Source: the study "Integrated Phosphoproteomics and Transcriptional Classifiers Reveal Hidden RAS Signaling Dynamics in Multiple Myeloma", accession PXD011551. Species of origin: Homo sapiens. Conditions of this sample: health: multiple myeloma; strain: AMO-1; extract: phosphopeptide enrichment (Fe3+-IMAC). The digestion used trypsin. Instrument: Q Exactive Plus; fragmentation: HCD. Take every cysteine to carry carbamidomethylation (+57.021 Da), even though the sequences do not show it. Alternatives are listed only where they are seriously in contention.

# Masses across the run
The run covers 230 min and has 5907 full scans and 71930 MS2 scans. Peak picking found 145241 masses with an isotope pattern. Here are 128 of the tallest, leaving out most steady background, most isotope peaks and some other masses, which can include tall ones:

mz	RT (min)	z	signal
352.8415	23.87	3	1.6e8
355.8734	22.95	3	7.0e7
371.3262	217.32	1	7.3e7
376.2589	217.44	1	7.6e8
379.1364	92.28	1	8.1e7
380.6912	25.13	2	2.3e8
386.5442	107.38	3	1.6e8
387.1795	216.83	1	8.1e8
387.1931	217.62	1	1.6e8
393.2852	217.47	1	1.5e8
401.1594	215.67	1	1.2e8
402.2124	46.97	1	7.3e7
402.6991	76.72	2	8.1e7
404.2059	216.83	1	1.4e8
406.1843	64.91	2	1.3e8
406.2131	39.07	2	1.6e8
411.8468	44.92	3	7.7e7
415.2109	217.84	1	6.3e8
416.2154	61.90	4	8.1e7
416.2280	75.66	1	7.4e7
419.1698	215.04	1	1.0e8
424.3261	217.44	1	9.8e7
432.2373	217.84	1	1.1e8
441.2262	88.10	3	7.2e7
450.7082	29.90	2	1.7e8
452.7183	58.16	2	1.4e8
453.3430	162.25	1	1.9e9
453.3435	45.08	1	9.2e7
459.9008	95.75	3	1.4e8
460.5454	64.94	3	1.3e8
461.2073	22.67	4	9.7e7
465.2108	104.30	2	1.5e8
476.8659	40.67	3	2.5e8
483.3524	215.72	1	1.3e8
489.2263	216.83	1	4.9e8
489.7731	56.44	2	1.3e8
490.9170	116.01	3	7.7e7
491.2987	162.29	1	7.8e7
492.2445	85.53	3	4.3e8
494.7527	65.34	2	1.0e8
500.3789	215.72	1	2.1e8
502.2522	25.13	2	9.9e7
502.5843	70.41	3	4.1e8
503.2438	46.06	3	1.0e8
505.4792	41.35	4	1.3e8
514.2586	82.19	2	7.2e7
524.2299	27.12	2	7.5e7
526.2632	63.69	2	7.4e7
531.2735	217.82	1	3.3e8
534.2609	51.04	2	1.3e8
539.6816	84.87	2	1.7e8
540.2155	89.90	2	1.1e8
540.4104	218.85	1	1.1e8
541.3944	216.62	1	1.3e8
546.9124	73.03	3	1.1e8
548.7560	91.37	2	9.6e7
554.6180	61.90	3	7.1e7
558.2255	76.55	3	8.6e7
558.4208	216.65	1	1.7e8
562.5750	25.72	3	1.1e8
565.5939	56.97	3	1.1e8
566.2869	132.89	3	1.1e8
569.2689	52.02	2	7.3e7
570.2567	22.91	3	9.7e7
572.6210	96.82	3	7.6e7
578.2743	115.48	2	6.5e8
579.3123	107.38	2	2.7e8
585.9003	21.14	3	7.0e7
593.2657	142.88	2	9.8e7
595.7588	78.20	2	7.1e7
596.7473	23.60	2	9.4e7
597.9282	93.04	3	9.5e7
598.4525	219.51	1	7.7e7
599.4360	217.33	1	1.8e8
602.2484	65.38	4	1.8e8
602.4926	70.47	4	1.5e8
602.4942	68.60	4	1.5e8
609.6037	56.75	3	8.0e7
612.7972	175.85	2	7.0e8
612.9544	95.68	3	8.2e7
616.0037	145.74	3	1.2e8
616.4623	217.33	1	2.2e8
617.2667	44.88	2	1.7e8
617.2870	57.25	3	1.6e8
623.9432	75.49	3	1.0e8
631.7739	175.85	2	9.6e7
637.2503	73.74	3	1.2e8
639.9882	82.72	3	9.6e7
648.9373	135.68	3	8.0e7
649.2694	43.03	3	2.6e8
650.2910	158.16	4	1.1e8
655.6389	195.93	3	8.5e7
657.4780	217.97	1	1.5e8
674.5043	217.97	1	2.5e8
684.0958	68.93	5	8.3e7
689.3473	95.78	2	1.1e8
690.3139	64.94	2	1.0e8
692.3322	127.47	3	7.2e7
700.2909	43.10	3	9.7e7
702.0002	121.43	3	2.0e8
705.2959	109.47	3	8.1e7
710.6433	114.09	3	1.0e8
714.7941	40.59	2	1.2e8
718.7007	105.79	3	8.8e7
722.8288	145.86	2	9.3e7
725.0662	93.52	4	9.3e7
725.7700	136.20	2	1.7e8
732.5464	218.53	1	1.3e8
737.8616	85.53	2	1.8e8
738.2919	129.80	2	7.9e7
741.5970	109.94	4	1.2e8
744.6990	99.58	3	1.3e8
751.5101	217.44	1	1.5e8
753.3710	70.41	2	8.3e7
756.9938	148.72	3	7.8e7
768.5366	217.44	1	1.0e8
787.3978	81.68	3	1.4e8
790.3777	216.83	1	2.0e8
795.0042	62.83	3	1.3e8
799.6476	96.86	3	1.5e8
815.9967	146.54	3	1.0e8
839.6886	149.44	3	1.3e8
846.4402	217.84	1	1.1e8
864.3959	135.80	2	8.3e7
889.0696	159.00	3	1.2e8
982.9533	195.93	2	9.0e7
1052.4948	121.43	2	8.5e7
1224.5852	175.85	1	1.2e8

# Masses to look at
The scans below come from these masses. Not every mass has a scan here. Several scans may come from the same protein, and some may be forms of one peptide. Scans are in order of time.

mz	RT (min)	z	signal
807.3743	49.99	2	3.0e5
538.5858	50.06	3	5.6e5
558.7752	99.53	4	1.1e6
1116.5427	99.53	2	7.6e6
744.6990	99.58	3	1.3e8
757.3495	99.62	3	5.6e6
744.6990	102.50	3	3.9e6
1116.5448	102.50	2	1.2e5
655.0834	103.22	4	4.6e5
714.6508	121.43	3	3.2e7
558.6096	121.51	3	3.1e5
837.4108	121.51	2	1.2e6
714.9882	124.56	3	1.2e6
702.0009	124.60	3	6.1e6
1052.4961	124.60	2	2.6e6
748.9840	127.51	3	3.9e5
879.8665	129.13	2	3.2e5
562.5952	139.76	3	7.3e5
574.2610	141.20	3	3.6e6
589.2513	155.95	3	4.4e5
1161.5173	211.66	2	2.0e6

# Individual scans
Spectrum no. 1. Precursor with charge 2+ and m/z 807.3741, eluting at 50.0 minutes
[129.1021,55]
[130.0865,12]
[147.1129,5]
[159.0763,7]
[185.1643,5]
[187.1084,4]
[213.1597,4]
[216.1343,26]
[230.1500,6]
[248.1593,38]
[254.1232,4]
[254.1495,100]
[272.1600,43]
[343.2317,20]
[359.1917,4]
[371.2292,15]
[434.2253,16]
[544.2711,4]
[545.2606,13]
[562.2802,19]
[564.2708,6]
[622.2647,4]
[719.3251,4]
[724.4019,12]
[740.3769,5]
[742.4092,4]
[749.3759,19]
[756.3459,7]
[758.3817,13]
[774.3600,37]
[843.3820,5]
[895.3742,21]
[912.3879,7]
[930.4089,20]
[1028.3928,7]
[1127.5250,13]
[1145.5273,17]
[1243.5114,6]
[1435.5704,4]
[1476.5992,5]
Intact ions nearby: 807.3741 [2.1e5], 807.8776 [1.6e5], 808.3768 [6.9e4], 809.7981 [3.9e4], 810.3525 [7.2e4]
What each peak is: 129.1021 y(1)-H2O; 130.0865 y(1)-NH3; 147.1129 y(1); 159.0763 b(2); 185.1643 int LV-CO; 187.1084 int VS; 213.1597 int LV; 216.1343 int SK; 230.1500 y(2)-H2O; 248.1593 y(2); 254.1495 b(3)-H2O; 272.1600 b(3); 343.2317 a(4); 359.1917 y(3)-H2O; 371.2292 b(4); 434.2253 y(4); 544.2711 y(5)-H2O; 545.2606 y(5)-NH3; 562.2802 y(5); 622.2647 y(11)^2+; 719.3251 y(13)-H2O^2+; 742.4092 b(8)-H3PO4; 756.3459 y(7)-H2O; 758.3817 precursor-H3PO4^2+; 774.3600 y(7); 843.3820 y(8)-H3PO4; 930.4089 y(9)-H3PO4; 1028.3928 y(9); 1145.5273 y(11)-H3PO4; 1243.5114 y(11)
First choice: ASLVSKSS(ph)PDQGETK
Estimated probability: 85%
Alternatives: ASLVSKS(ph)SPDQGETK 10%
Protein: Isoform 2 of TOX high mobility group box family member 2 (TOX2, Q96NM4-2) (or a close relative)

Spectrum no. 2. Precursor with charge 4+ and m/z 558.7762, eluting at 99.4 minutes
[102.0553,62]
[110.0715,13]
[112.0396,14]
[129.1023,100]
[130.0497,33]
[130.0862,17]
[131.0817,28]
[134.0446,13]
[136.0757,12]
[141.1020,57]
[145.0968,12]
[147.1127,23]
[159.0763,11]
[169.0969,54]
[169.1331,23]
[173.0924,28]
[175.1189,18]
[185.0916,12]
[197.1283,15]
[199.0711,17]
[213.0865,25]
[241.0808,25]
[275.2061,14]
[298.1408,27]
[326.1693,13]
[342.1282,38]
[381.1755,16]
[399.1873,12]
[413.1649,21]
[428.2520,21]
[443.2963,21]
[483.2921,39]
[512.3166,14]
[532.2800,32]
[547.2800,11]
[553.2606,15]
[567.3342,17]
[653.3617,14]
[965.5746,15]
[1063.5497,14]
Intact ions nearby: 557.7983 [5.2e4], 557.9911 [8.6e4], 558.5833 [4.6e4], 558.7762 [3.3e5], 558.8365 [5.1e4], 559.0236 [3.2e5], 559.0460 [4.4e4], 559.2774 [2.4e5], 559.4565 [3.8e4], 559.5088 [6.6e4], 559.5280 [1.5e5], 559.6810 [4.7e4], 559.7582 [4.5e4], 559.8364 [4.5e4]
What each peak is: 102.0553 a(1); 129.1023 y(1)-H2O; 130.0497 b(1); 130.0862 y(1)-NH3; 147.1127 y(1); 241.0808 b(2)-H2O; 275.2061 y(2); 298.1408 int PAE; 326.1693 int PVE; 342.1282 b(3)-H2O; 399.1873 int ETAP; 413.1649 b(4)-H2O; 443.2963 y(4); 483.2921 y(9)-H3PO4^2+; 512.3166 y(5)-H3PO4; 532.2800 y(9)^2+; 567.3342 y(11)-H3PO4^2+; 965.5746 y(9)-H3PO4; 1063.5497 y(9)
First choice: (ac)-SETAPAETATPAPVEKS(ph)PAKK
Estimated probability: 90%
Alternatives: none close
Protein: Histone H1.5 (H1-5, P16401)

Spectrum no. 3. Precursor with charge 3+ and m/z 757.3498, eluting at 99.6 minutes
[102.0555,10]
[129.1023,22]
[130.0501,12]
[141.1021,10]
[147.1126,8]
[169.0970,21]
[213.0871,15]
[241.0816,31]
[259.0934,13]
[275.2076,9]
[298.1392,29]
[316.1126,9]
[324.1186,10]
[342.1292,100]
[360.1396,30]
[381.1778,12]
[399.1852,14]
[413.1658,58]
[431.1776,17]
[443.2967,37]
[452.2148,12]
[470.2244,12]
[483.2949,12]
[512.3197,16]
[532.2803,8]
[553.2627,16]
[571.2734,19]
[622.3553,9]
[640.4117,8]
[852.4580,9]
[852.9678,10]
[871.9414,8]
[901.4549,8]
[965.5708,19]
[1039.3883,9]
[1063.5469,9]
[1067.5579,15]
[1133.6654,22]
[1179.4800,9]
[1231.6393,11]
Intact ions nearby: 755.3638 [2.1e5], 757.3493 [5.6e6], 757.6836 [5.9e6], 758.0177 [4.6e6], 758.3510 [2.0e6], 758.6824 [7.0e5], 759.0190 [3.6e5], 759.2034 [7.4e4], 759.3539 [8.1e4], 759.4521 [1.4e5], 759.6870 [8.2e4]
Relative to scan 2, the neutral mass is about 37.95 Da heavier. Recurring here: scan 2's y(1), y(2), y(4), y(9) and y(9)^2+.
What each peak is: 102.0555 imm(E); 129.1023 y(1)-H2O; 147.1126 y(1); 275.2076 y(2); 298.1392 int PAE; 399.1852 int ETAP; 443.2967 y(4); 470.2244 int PAETA; 483.2949 y(9)-H3PO4^2+; 512.3197 y(5)-H3PO4; 532.2803 y(9)^2+; 571.2734 int PAETAT; 622.3553 int PAPVEK; 640.4117 y(6)-H3PO4; 852.4580 y(17)-H3PO4^2+; 901.4549 y(17)^2+; 965.5708 y(9)-H3PO4; 1039.3883 b(10); 1063.5469 y(9); 1133.6654 y(11)-H3PO4; 1231.6393 y(11)
First choice: S(ph)ETAPAETATPAPVEKS(ph)PAKK
Estimated probability: 70%
Alternatives: SET(ph)APAETATPAPVEKS(ph)PAKK 15%
Protein: Histone H1.5 (H1-5, P16401)

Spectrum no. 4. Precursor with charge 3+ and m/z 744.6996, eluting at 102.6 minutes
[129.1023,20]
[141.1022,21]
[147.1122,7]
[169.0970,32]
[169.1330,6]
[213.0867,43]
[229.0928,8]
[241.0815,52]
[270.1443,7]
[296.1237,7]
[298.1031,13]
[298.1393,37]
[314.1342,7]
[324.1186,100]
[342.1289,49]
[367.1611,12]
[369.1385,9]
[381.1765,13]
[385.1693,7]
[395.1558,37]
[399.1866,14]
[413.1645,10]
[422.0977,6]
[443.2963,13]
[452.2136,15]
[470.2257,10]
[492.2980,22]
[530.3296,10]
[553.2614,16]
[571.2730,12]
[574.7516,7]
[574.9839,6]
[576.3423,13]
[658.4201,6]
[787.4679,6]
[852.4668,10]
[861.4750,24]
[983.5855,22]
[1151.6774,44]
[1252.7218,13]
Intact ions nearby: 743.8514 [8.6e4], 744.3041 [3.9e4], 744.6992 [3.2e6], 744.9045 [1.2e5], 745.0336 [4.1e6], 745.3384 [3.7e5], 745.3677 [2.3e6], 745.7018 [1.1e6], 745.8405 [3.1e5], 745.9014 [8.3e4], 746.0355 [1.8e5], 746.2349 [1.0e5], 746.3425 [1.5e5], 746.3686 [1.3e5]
What each peak is: 129.1023 y(1)-H2O; 141.1022 int AP-CO; 147.1122 y(1); 169.0970 int AP; 241.0815 b(2)-H3PO4; 270.1443 int TAP; 298.1393 int PAE; 342.1289 b(3)-H3PO4; 399.1866 int ETAP; 413.1645 b(4)-H3PO4; 422.0977 b(3)-H2O; 443.2963 y(4); 470.2257 int PAETA; 492.2980 y(9)^2+; 530.3296 y(5); 571.2730 int PAETAT; 576.3423 y(11)^2+; 658.4201 y(6); 787.4679 y(7); 852.4668 y(17)-H2O^2+; 861.4750 y(17)^2+; 983.5855 y(9); 1151.6774 y(11); 1252.7218 y(12)
First choice: (ac)-S(ph)ETAPAETATPAPVEKSPAKK
Estimated probability: 90%
Alternatives: (ac)-SET(ph)APAETATPAPVEKSPAKK 5%
Protein: Histone H1.5 (H1-5, P16401)

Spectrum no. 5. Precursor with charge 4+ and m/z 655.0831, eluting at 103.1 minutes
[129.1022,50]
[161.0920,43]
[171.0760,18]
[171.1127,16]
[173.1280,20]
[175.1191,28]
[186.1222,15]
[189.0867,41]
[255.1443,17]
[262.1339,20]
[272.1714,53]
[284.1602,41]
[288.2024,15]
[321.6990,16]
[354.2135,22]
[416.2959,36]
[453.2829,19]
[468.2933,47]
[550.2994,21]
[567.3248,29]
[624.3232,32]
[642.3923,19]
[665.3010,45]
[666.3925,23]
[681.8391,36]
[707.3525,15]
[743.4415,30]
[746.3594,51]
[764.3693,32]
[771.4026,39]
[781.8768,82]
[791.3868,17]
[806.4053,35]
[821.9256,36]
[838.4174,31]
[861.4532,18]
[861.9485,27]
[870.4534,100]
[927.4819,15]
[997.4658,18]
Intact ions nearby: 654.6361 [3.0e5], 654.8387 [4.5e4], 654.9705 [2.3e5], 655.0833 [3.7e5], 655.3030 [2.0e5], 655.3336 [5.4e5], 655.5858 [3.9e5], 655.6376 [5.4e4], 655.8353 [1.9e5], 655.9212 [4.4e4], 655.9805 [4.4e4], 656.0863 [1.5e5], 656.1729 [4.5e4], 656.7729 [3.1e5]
What each peak is: 129.1022 y(1)-H2O; 186.1222 b(2); 255.1443 b(3)-H3PO4; 321.6990 y(5)^2+; 354.2135 b(4)-H3PO4; 416.2959 y(3); 453.2829 b(5)-H3PO4; 567.3248 b(6)-H3PO4; 642.3923 y(5); 665.3010 b(6); 666.3925 b(7)-H3PO4; 743.4415 y(6); 746.3594 b(7)-H2O; 764.3693 b(7); 771.4026 y(13)^2+; 821.9256 y(14)^2+; 861.4532 y(15)-H2O^2+; 861.9485 y(15)-NH3^2+; 870.4534 y(15)^2+; 927.4819 y(16)^2+
First choice: KGS(ph)VVNVNPTNTRPQSDTPEIRK
Estimated probability: 99%
Alternatives: none close
Protein: Mitogen-activated protein kinase kinase kinase kinase 4 (MAP4K4, O95819)

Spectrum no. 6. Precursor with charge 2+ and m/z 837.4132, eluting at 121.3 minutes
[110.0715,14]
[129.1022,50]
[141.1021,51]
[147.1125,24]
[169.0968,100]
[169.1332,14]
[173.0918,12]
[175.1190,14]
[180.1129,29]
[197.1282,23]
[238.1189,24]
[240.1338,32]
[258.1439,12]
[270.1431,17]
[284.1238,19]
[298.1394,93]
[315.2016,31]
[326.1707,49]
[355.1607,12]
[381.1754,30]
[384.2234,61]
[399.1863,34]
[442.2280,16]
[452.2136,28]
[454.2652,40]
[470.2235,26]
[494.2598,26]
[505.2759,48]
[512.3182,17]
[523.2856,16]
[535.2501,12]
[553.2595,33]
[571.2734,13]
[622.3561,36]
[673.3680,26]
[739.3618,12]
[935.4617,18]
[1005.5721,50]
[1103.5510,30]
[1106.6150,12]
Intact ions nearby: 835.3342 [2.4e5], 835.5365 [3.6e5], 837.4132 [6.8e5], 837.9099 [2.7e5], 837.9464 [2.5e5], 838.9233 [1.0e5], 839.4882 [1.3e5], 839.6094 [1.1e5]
What each peak is: 129.1022 y(1)-H2O; 141.1021 a(2); 147.1125 y(1); 169.0968 b(2); 169.1332 int PV-CO; 173.0918 int TA; 197.1282 int PV; 240.1338 int EK-H2O; 258.1439 int EK; 270.1431 a(3); 298.1394 b(3); 315.2016 y(3); 326.1707 int PVE; 381.1754 b(4)-H2O; 384.2234 y(4)-H3PO4; 399.1863 b(4); 442.2280 a(5); 452.2136 b(5)-H2O; 454.2652 int PVEK; 470.2235 b(5); 494.2598 int PAPVE; 512.3182 y(5)-H3PO4; 553.2595 b(6)-H2O; 571.2734 b(6); 622.3561 int PAPVEK; 739.3618 b(8); 935.4617 y(8); 1005.5721 y(10)-H3PO4; 1103.5510 y(10); 1106.6150 y(11)-H3PO4
First choice: PAETATPAPVEKS(ph)PAK
Estimated probability: 99%
Alternatives: none close
Protein: Histone H1.5 (H1-5, P16401)

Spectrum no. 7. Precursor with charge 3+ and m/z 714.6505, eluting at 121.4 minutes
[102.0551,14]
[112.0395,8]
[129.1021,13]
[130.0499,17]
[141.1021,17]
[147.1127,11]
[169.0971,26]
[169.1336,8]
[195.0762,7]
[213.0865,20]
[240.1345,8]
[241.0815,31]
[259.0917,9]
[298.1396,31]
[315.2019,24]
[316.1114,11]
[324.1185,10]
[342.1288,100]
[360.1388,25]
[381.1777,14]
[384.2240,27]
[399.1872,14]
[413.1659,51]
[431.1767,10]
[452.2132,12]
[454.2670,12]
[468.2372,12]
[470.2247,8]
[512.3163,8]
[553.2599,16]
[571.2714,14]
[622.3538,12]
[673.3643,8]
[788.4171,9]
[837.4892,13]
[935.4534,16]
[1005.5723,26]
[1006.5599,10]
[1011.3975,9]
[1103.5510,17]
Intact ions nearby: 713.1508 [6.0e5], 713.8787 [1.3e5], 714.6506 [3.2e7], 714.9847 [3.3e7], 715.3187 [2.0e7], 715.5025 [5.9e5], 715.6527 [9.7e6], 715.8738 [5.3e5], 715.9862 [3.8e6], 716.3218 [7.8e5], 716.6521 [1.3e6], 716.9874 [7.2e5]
What each peak is: 102.0551 imm(E); 129.1021 y(1)-H2O; 147.1127 y(1); 240.1345 int APA; 298.1396 int PAE; 315.2019 y(3); 384.2240 y(4)-H3PO4; 399.1872 int ETAP; 454.2670 int PVEK; 468.2372 y(8)^2+; 470.2247 int PAETA; 512.3163 y(5)-H3PO4; 571.2714 int PAETAT; 622.3538 int PAPVEK; 788.4171 y(16)-H3PO4^2+; 837.4892 y(8)-H3PO4; 935.4534 y(8); 1005.5723 y(10)-H3PO4; 1103.5510 y(10)
First choice: S(ph)ETAPAETATPAPVEKS(ph)PAK
Estimated probability: 50%
Alternatives: SET(ph)APAETATPAPVEKS(ph)PAK 35%
Protein: Histone H1.5 (H1-5, P16401)

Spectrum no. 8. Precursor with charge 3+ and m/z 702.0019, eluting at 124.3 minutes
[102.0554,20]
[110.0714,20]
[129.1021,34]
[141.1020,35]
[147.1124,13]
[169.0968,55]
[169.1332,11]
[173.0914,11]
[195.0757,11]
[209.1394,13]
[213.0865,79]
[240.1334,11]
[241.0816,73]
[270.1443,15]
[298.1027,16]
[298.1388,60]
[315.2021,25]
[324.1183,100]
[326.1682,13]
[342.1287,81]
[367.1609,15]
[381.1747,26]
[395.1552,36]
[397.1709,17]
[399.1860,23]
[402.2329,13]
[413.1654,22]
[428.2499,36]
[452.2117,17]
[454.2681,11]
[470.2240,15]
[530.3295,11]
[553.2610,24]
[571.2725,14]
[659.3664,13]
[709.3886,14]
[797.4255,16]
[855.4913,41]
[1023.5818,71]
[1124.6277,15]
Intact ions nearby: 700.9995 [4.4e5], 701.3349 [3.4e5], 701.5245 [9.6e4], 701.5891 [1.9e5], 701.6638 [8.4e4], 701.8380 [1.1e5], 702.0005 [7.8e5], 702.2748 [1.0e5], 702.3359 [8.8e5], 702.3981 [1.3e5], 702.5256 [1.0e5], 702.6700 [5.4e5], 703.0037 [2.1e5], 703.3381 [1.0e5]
Relative to scan 4, the neutral mass is about 128.09 Da lighter. Recurring here: that scan's y(1). Shifted by that mass: that scan's y(4) to 315.2021 (y(3) here), y(5) to 402.2329 (y(4) here), y(6) to 530.3295 (y(5) here), y(7) to 659.3664 (y(6) here), y(9) to 855.4913 (y(8) here).
What each peak is: 102.0554 imm(E); 129.1021 y(1)-H2O; 147.1124 y(1); 240.1334 int APA; 241.0816 b(2)-H3PO4; 270.1443 int TAP; 298.1388 int PAE; 315.2021 y(3); 326.1682 int PVE; 342.1287 b(3)-H3PO4; 399.1860 int ETAP; 402.2329 y(4); 413.1654 b(4)-H3PO4; 428.2499 y(8)^2+; 454.2681 int PVEK; 470.2240 int PAETA; 530.3295 y(5); 571.2725 int PAETAT; 659.3664 y(6); 797.4255 y(16)^2+; 855.4913 y(8); 1023.5818 y(10); 1124.6277 y(11)
First choice: (ac)-S(ph)ETAPAETATPAPVEKSPAK
Estimated probability: 70%
Alternatives: (ac)-SET(ph)APAETATPAPVEKSPAK 30%
Protein: Histone H1.5 (H1-5, P16401)

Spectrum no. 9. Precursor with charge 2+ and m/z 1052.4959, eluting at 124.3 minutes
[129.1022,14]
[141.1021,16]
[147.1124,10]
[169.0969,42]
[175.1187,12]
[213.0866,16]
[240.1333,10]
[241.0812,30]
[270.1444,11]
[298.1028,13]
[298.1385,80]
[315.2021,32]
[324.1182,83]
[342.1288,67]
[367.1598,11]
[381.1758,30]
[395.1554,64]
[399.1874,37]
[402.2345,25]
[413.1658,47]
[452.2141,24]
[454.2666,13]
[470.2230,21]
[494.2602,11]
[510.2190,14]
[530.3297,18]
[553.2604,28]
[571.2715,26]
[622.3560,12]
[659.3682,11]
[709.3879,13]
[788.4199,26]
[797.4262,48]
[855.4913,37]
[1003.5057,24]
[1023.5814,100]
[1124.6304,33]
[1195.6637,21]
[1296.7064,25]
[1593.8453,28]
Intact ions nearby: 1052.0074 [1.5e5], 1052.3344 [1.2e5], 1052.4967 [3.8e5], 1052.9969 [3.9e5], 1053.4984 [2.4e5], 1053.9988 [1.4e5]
Compared with scan 4, the neutral mass is about 128.10 Da lighter. Shared peaks include scan 4's y(1). Shifted by that mass: that scan's y(4) to 315.2021 (y(3) here), y(5) to 402.2345 (y(4) here), y(6) to 530.3297 (y(5) here), y(7) to 659.3682 (y(6) here), y(9) to 855.4913 (y(8) here).
What each peak is: 129.1022 y(1)-H2O; 141.1021 int AP-CO; 147.1124 y(1); 169.0969 int AP; 240.1333 int APA; 241.0812 b(2)-H3PO4; 270.1444 int TAP; 298.1385 int PAE; 315.2021 y(3); 342.1288 b(3)-H3PO4; 399.1874 int ETAP; 402.2345 y(4); 413.1658 b(4)-H3PO4; 454.2666 int PVEK; 470.2230 int PAETA; 494.2602 int PAPVE; 510.2190 b(5)-H3PO4; 530.3297 y(5); 571.2715 int PAETAT; 622.3560 int PAPVEK; 659.3682 y(6); 788.4199 y(16)-H2O^2+; 797.4262 y(16)^2+; 855.4913 y(8); 1003.5057 precursor-H3PO4^2+; 1023.5814 y(10); 1124.6304 y(11); 1195.6637 y(12); 1296.7064 y(13); 1593.8453 y(16)
First choice: (ac)-S(ph)ETAPAETATPAPVEKSPAK
Estimated probability: 65%
Alternatives: (ac)-SET(ph)APAETATPAPVEKSPAK 35%
Protein: Histone H1.5 (H1-5, P16401)

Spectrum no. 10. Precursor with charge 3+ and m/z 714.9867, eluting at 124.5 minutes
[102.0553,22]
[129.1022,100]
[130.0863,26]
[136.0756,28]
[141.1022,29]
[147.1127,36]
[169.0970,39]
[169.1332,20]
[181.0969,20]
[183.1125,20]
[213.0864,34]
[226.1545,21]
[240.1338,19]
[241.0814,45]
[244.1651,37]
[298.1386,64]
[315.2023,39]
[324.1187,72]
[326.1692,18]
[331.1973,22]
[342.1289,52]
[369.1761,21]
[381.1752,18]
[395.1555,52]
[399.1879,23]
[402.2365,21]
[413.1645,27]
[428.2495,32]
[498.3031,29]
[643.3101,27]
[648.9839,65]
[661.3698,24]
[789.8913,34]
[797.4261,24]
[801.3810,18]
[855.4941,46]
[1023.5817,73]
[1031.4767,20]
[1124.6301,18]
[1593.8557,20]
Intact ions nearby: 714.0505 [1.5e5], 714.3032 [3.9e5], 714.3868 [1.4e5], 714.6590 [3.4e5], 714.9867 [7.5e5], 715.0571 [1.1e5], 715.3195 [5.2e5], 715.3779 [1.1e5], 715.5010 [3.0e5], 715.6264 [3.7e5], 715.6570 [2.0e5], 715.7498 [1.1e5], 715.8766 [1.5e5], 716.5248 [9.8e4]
What each peak is: 102.0553 imm(E); 129.1022 y(1)-H2O; 130.0863 y(1)-NH3; 147.1127 y(1); 240.1338 int APA; 298.1386 int PAE; 315.2023 y(3); 326.1692 int PVE; 369.1761 int APAE; 399.1879 int PAET; 402.2365 y(4); 428.2495 y(8)^2+; 797.4261 y(16)^2+; 855.4941 y(8); 1023.5817 y(10); 1124.6301 y(11); 1593.8557 y(16)
First choice: S(ph)ET(ph)APAETATPAPVEKSPAK isolated at M+1
Estimated probability: 85%
Alternatives: none close
Protein: Histone H1.5 (H1-5, P16401)

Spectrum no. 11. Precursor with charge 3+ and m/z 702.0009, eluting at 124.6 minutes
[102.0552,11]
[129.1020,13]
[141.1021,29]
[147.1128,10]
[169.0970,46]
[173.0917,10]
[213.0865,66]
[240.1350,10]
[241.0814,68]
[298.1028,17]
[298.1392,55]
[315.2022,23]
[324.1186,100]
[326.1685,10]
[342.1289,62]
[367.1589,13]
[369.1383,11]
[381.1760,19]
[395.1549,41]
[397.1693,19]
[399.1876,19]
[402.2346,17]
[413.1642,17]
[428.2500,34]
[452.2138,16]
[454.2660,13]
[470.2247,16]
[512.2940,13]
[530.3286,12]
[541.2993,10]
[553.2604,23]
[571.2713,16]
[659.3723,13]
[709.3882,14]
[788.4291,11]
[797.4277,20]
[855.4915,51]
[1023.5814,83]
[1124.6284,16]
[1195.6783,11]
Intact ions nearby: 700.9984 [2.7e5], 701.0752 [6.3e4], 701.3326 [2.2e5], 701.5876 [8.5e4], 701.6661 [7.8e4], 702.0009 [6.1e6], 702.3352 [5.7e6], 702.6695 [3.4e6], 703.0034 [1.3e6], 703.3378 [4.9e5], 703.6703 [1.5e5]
Compared with scan 4, this peptide measures about 128.10 Da lighter. Shared peaks include scan 4's y(1). Shifted by that mass: scan 4's y(4) to 315.2022 (y(3) here), y(5) to 402.2346 (y(4) here), y(6) to 530.3286 (y(5) here), y(7) to 659.3723 (y(6) here), y(9) to 855.4915 (y(8) here).
What each peak is: 102.0552 imm(E); 129.1020 y(1)-H2O; 141.1021 int AP-CO; 147.1128 y(1); 169.0970 int AP; 173.0917 int TA; 240.1350 int APA; 241.0814 b(2)-H3PO4; 298.1392 int PAE; 315.2022 y(3); 326.1685 int PVE; 342.1289 b(3)-H3PO4; 399.1876 int ETAP; 402.2346 y(4); 413.1642 b(4)-H3PO4; 428.2500 y(8)^2+; 454.2660 int PVEK; 470.2247 int PAETA; 512.2940 y(10)^2+; 530.3286 y(5); 541.2993 int PVEKS; 571.2713 int PAETAT; 659.3723 y(6); 788.4291 y(16)-H2O^2+; 797.4277 y(16)^2+; 855.4915 y(8); 1023.5814 y(10); 1124.6284 y(11)
First choice: (ac)-S(ph)ETAPAETATPAPVEKSPAK
Estimated probability: 70%
Alternatives: (ac)-SET(ph)APAETATPAPVEKSPAK 25%
Protein: Histone H1.5 (H1-5, P16401)

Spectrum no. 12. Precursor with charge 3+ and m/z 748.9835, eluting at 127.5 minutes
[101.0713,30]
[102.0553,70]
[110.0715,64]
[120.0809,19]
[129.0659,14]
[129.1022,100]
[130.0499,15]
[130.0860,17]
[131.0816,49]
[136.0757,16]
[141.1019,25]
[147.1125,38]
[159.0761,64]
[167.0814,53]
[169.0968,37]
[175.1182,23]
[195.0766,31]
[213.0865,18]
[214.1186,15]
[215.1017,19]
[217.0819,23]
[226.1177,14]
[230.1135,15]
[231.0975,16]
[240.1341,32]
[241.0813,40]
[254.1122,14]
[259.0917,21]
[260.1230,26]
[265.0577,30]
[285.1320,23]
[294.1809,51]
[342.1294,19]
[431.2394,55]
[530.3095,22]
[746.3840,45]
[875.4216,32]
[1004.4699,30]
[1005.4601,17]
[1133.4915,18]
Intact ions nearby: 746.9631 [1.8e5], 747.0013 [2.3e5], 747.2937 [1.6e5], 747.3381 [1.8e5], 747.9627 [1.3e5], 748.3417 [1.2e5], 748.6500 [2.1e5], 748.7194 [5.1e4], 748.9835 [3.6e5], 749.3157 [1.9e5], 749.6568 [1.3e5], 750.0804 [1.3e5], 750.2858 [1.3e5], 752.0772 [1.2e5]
What each peak is: 101.0713 imm(Q); 102.0553 imm(E); 110.0715 imm(H); 120.0809 imm(F); 129.1022 y(1)-H2O; 130.0860 y(1)-NH3; 131.0816 a(2); 147.1125 y(1); 159.0761 b(2); 217.0819 int ES; 230.1135 int TQ; 231.0975 int EE-CO; 241.0813 int EE-H2O; 259.0917 int EE; 260.1230 b(3); 265.0577 int PS(ph); 285.1320 int HF; 294.1809 y(2); 431.2394 y(3); 530.3095 y(4); 746.3840 y(6); 875.4216 y(7); 1004.4699 y(8); 1133.4915 y(9)
First choice: SATPS(ph)PSSSTQEEESEVHFK isolated at M+1
Estimated probability: 65%
Alternatives: SATPSPS(ph)SSTQEEESEVHFK isolated at M+1 10%; SATPSPSSS(ph)TQEEESEVHFK isolated at M+1 10%; SATPSPSS(ph)STQEEESEVHFK isolated at M+1 5%
Protein: Isoform 2 of TOX high mobility group box family member 2 (TOX2, Q96NM4-2) (or a close relative)

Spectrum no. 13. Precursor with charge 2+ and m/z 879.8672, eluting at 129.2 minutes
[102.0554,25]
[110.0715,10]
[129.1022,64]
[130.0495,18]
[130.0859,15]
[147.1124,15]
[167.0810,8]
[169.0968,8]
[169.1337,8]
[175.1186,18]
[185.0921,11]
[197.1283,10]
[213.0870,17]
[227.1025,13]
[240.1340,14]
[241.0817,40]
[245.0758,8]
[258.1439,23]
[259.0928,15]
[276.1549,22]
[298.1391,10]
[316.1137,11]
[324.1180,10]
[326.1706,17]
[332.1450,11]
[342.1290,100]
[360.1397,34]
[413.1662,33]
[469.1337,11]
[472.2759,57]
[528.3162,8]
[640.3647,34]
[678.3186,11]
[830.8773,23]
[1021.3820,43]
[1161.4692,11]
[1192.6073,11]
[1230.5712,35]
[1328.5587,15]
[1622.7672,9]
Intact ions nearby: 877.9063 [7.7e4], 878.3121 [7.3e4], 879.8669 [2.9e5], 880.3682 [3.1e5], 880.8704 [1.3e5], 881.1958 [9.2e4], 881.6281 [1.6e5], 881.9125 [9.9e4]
What each peak is: 102.0554 imm(E); 129.1022 y(1)-H2O; 130.0859 y(1)-NH3; 147.1124 y(1); 240.1340 int APA; 258.1439 y(2)-H2O; 276.1549 y(2); 298.1391 int PAE; 326.1706 int PVE; 469.1337 b(4); 472.2759 y(4); 640.3647 y(6); 830.8773 precursor-H3PO4^2+; 1021.3820 b(10)-H3PO4
First choice: S(ph)ETAPAETAT(ph)PAPVEK
Estimated probability: 35%
Alternatives: SET(ph)APAETAT(ph)PAPVEK 25%; S(ph)ETAPAET(ph)ATPAPVEK 15%; SET(ph)APAET(ph)ATPAPVEK 10%
Protein: Histone H1.5 (H1-5, P16401)

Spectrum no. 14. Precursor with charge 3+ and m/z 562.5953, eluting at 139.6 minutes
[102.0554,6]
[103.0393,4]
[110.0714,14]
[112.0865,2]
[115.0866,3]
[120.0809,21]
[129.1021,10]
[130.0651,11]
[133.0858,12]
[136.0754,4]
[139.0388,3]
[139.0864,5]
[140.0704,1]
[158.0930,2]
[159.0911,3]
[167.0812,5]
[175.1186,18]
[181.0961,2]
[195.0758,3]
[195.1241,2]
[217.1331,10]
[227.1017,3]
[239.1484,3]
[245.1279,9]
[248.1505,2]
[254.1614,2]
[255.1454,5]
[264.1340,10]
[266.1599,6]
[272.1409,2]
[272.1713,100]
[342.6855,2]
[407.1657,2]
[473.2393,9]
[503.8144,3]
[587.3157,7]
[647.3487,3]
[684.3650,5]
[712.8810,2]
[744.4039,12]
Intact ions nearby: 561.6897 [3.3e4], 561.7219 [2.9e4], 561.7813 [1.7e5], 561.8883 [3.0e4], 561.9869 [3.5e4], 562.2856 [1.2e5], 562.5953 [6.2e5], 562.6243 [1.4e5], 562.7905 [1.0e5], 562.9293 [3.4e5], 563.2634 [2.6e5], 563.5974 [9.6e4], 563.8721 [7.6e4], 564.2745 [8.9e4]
What each peak is: 110.0714 imm(H); 112.0865 imm(R-NH3); 120.0809 imm(F); 158.0930 y(1)-NH3; 175.1186 y(1); 217.1331 int PF-CO; 245.1279 int PF; 248.1505 b(2)-H2O; 254.1614 y(2)-H2O; 255.1454 y(2)-NH3; 264.1340 b(5)^2+; 266.1599 b(2); 272.1713 y(2); 473.2393 int PFID; 647.3487 y(5); 744.4039 y(6)
First choice: HKSSSSFT(ph)PFIDPR
Estimated probability: 55%
Alternatives: HKSSSS(ph)FTPFIDPR 15%; HKS(ph)SSSFTPFIDPR 10%; HKSSS(ph)SFTPFIDPR 5%
Protein: Mitogen-activated protein kinase kinase kinase kinase 4 (MAP4K4, O95819)

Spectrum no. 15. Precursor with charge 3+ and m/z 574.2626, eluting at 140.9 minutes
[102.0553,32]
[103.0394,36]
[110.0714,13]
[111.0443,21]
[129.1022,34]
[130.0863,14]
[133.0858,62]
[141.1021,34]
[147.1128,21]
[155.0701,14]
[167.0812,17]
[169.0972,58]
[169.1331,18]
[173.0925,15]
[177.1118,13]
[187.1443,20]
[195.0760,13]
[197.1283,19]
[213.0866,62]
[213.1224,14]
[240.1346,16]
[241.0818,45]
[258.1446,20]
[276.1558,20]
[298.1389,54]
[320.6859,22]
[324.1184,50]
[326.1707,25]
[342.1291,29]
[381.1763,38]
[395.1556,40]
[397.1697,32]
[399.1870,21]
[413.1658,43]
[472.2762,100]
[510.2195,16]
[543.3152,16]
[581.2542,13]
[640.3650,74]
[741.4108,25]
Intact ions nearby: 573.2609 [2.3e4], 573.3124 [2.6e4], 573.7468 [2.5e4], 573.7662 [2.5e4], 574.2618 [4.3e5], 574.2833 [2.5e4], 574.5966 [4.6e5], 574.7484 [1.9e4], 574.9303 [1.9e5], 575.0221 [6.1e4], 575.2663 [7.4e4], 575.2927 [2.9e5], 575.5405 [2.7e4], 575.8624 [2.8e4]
Relative to scan 4, this peptide measures about 511.31 Da lighter. The peaks in common include scan 4's y(1). Shifted by that mass, divided by the ion's charge: scan 4's y(7) to 276.1558 (y(2) here), y(9) to 472.2762 (y(4) here), y(11) to 640.3650 (y(6) here), y(11)^2+ to 320.6859 (y(6)^2+ here), y(12) to 741.4108 (y(7) here).
What each peak is: 102.0553 imm(E); 129.1022 y(1)-H2O; 130.0863 y(1)-NH3; 147.1128 y(1); 240.1346 int APA; 241.0818 b(2)-H3PO4; 258.1446 y(2)-H2O; 276.1558 y(2); 298.1389 int PAE; 320.6859 y(6)^2+; 326.1707 int PVE; 342.1291 b(3)-H3PO4; 399.1870 int ETAP; 413.1658 b(4)-H3PO4; 472.2762 y(4); 510.2195 b(5)-H3PO4; 543.3152 y(5); 581.2542 b(6)-H3PO4; 640.3650 y(6); 741.4108 y(7)
First choice: (ac)-S(ph)ETAPAETATPAPVEK
Estimated probability: 65%
Alternatives: (ac)-SET(ph)APAETATPAPVEK 25%
Protein: Histone H1.5 (H1-5, P16401)

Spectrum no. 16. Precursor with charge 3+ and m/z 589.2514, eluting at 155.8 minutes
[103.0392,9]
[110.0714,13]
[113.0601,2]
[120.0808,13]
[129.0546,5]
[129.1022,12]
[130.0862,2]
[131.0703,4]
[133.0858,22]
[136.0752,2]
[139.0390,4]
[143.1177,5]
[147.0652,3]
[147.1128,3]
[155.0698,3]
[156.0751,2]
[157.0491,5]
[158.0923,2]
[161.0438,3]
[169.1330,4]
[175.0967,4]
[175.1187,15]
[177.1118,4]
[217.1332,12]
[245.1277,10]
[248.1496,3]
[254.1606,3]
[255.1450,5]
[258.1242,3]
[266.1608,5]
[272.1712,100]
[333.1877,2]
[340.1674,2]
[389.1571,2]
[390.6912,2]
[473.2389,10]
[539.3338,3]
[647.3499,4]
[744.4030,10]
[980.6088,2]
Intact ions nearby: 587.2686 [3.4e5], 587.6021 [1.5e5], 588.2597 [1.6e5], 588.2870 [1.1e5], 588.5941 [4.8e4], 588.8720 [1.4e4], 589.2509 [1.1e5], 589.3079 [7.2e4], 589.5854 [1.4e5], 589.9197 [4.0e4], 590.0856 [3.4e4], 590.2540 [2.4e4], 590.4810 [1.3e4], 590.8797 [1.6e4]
What each peak is: 110.0714 imm(H); 120.0808 imm(F); 158.0923 y(1)-NH3; 175.1187 y(1); 217.1332 int PF-CO; 245.1277 int PF; 248.1496 b(2)-H2O; 254.1606 y(2)-H2O; 255.1450 y(2)-NH3; 266.1608 b(2); 272.1712 y(2); 473.2389 int PFID; 647.3499 y(5); 744.4030 y(6)
First choice: HKSSSS(ph)FT(ph)PFIDPR
Estimated probability: 20%
Alternatives: HKS(ph)SSSFT(ph)PFIDPR 20%; HKSSS(ph)SFT(ph)PFIDPR 15%; HKSS(ph)SSFT(ph)PFIDPR 15%
Protein: Mitogen-activated protein kinase kinase kinase kinase 4 (MAP4K4, O95819), if the peptide is right

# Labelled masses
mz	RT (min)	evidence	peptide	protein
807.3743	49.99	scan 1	ASLVSKSS(ph)PDQGETK (site uncertain)	TOX2 (or a close relative)
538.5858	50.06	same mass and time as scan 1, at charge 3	ASLVSKSS(ph)PDQGETK (site uncertain)	TOX2 (or a close relative)
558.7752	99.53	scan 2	(ac)-SETAPAETATPAPVEKS(ph)PAKK	H1-5
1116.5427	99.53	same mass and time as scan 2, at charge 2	(ac)-SETAPAETATPAPVEKS(ph)PAKK	H1-5
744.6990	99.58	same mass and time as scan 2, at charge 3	(ac)-SETAPAETATPAPVEKS(ph)PAKK	H1-5
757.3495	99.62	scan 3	S(ph)ETAPAETATPAPVEKS(ph)PAKK (site uncertain)	H1-5
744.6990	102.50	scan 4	(ac)-S(ph)ETAPAETATPAPVEKSPAKK (site uncertain)	H1-5
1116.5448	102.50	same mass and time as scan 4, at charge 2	(ac)-S(ph)ETAPAETATPAPVEKSPAKK (site uncertain)	H1-5
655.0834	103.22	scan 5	KGS(ph)VVNVNPTNTRPQSDTPEIRK	MAP4K4
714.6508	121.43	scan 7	S(ph)ETAPAETATPAPVEKS(ph)PAK (site uncertain)	H1-5
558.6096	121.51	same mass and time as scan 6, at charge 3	PAETATPAPVEKS(ph)PAK	H1-5
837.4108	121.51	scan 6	PAETATPAPVEKS(ph)PAK	H1-5
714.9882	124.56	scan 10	S(ph)ET(ph)APAETATPAPVEKSPAK isolated at M+1	H1-5
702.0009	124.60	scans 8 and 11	(ac)-S(ph)ETAPAETATPAPVEKSPAK (site uncertain)	H1-5
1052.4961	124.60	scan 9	(ac)-S(ph)ETAPAETATPAPVEKSPAK (site uncertain)	H1-5
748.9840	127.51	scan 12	SATPS(ph)PSSSTQEEESEVHFK isolated at M+1 (site uncertain)	TOX2 (or a close relative)
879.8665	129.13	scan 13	S(ph)ETAPAETAT(ph)PAPVEK (site uncertain)	H1-5
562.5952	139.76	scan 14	HKSSSSFT(ph)PFIDPR (site uncertain)	MAP4K4
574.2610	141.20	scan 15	(ac)-S(ph)ETAPAETATPAPVEK (site uncertain)	H1-5
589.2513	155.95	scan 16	HKSSSS(ph)FT(ph)PFIDPR (only a guess)	MAP4K4, if the peptide is right
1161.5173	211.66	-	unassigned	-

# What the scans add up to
- Scans 1 and 12: 2 peptides of Isoform 2 of TOX high mobility group box family member 2 (TOX2, Q96NM4-2). These scans cover residues 207-226 and 324-338 of its 515 residues. Each could also come from a close relative.
- Scans 2, 3, 4, 6, 7, 8, 9, 10, 11, 13 and 15: 4 peptides of Histone H1.5 (H1-5, P16401). These scans cover residues 2-22 of its 226 residues.
- Scans 5 and 14: 2 peptides of Mitogen-activated protein kinase kinase kinase kinase 4 (MAP4K4, O95819). These scans cover residues 850-863 and 898-920 of its 1239 residues. Scan 16 may belong here too.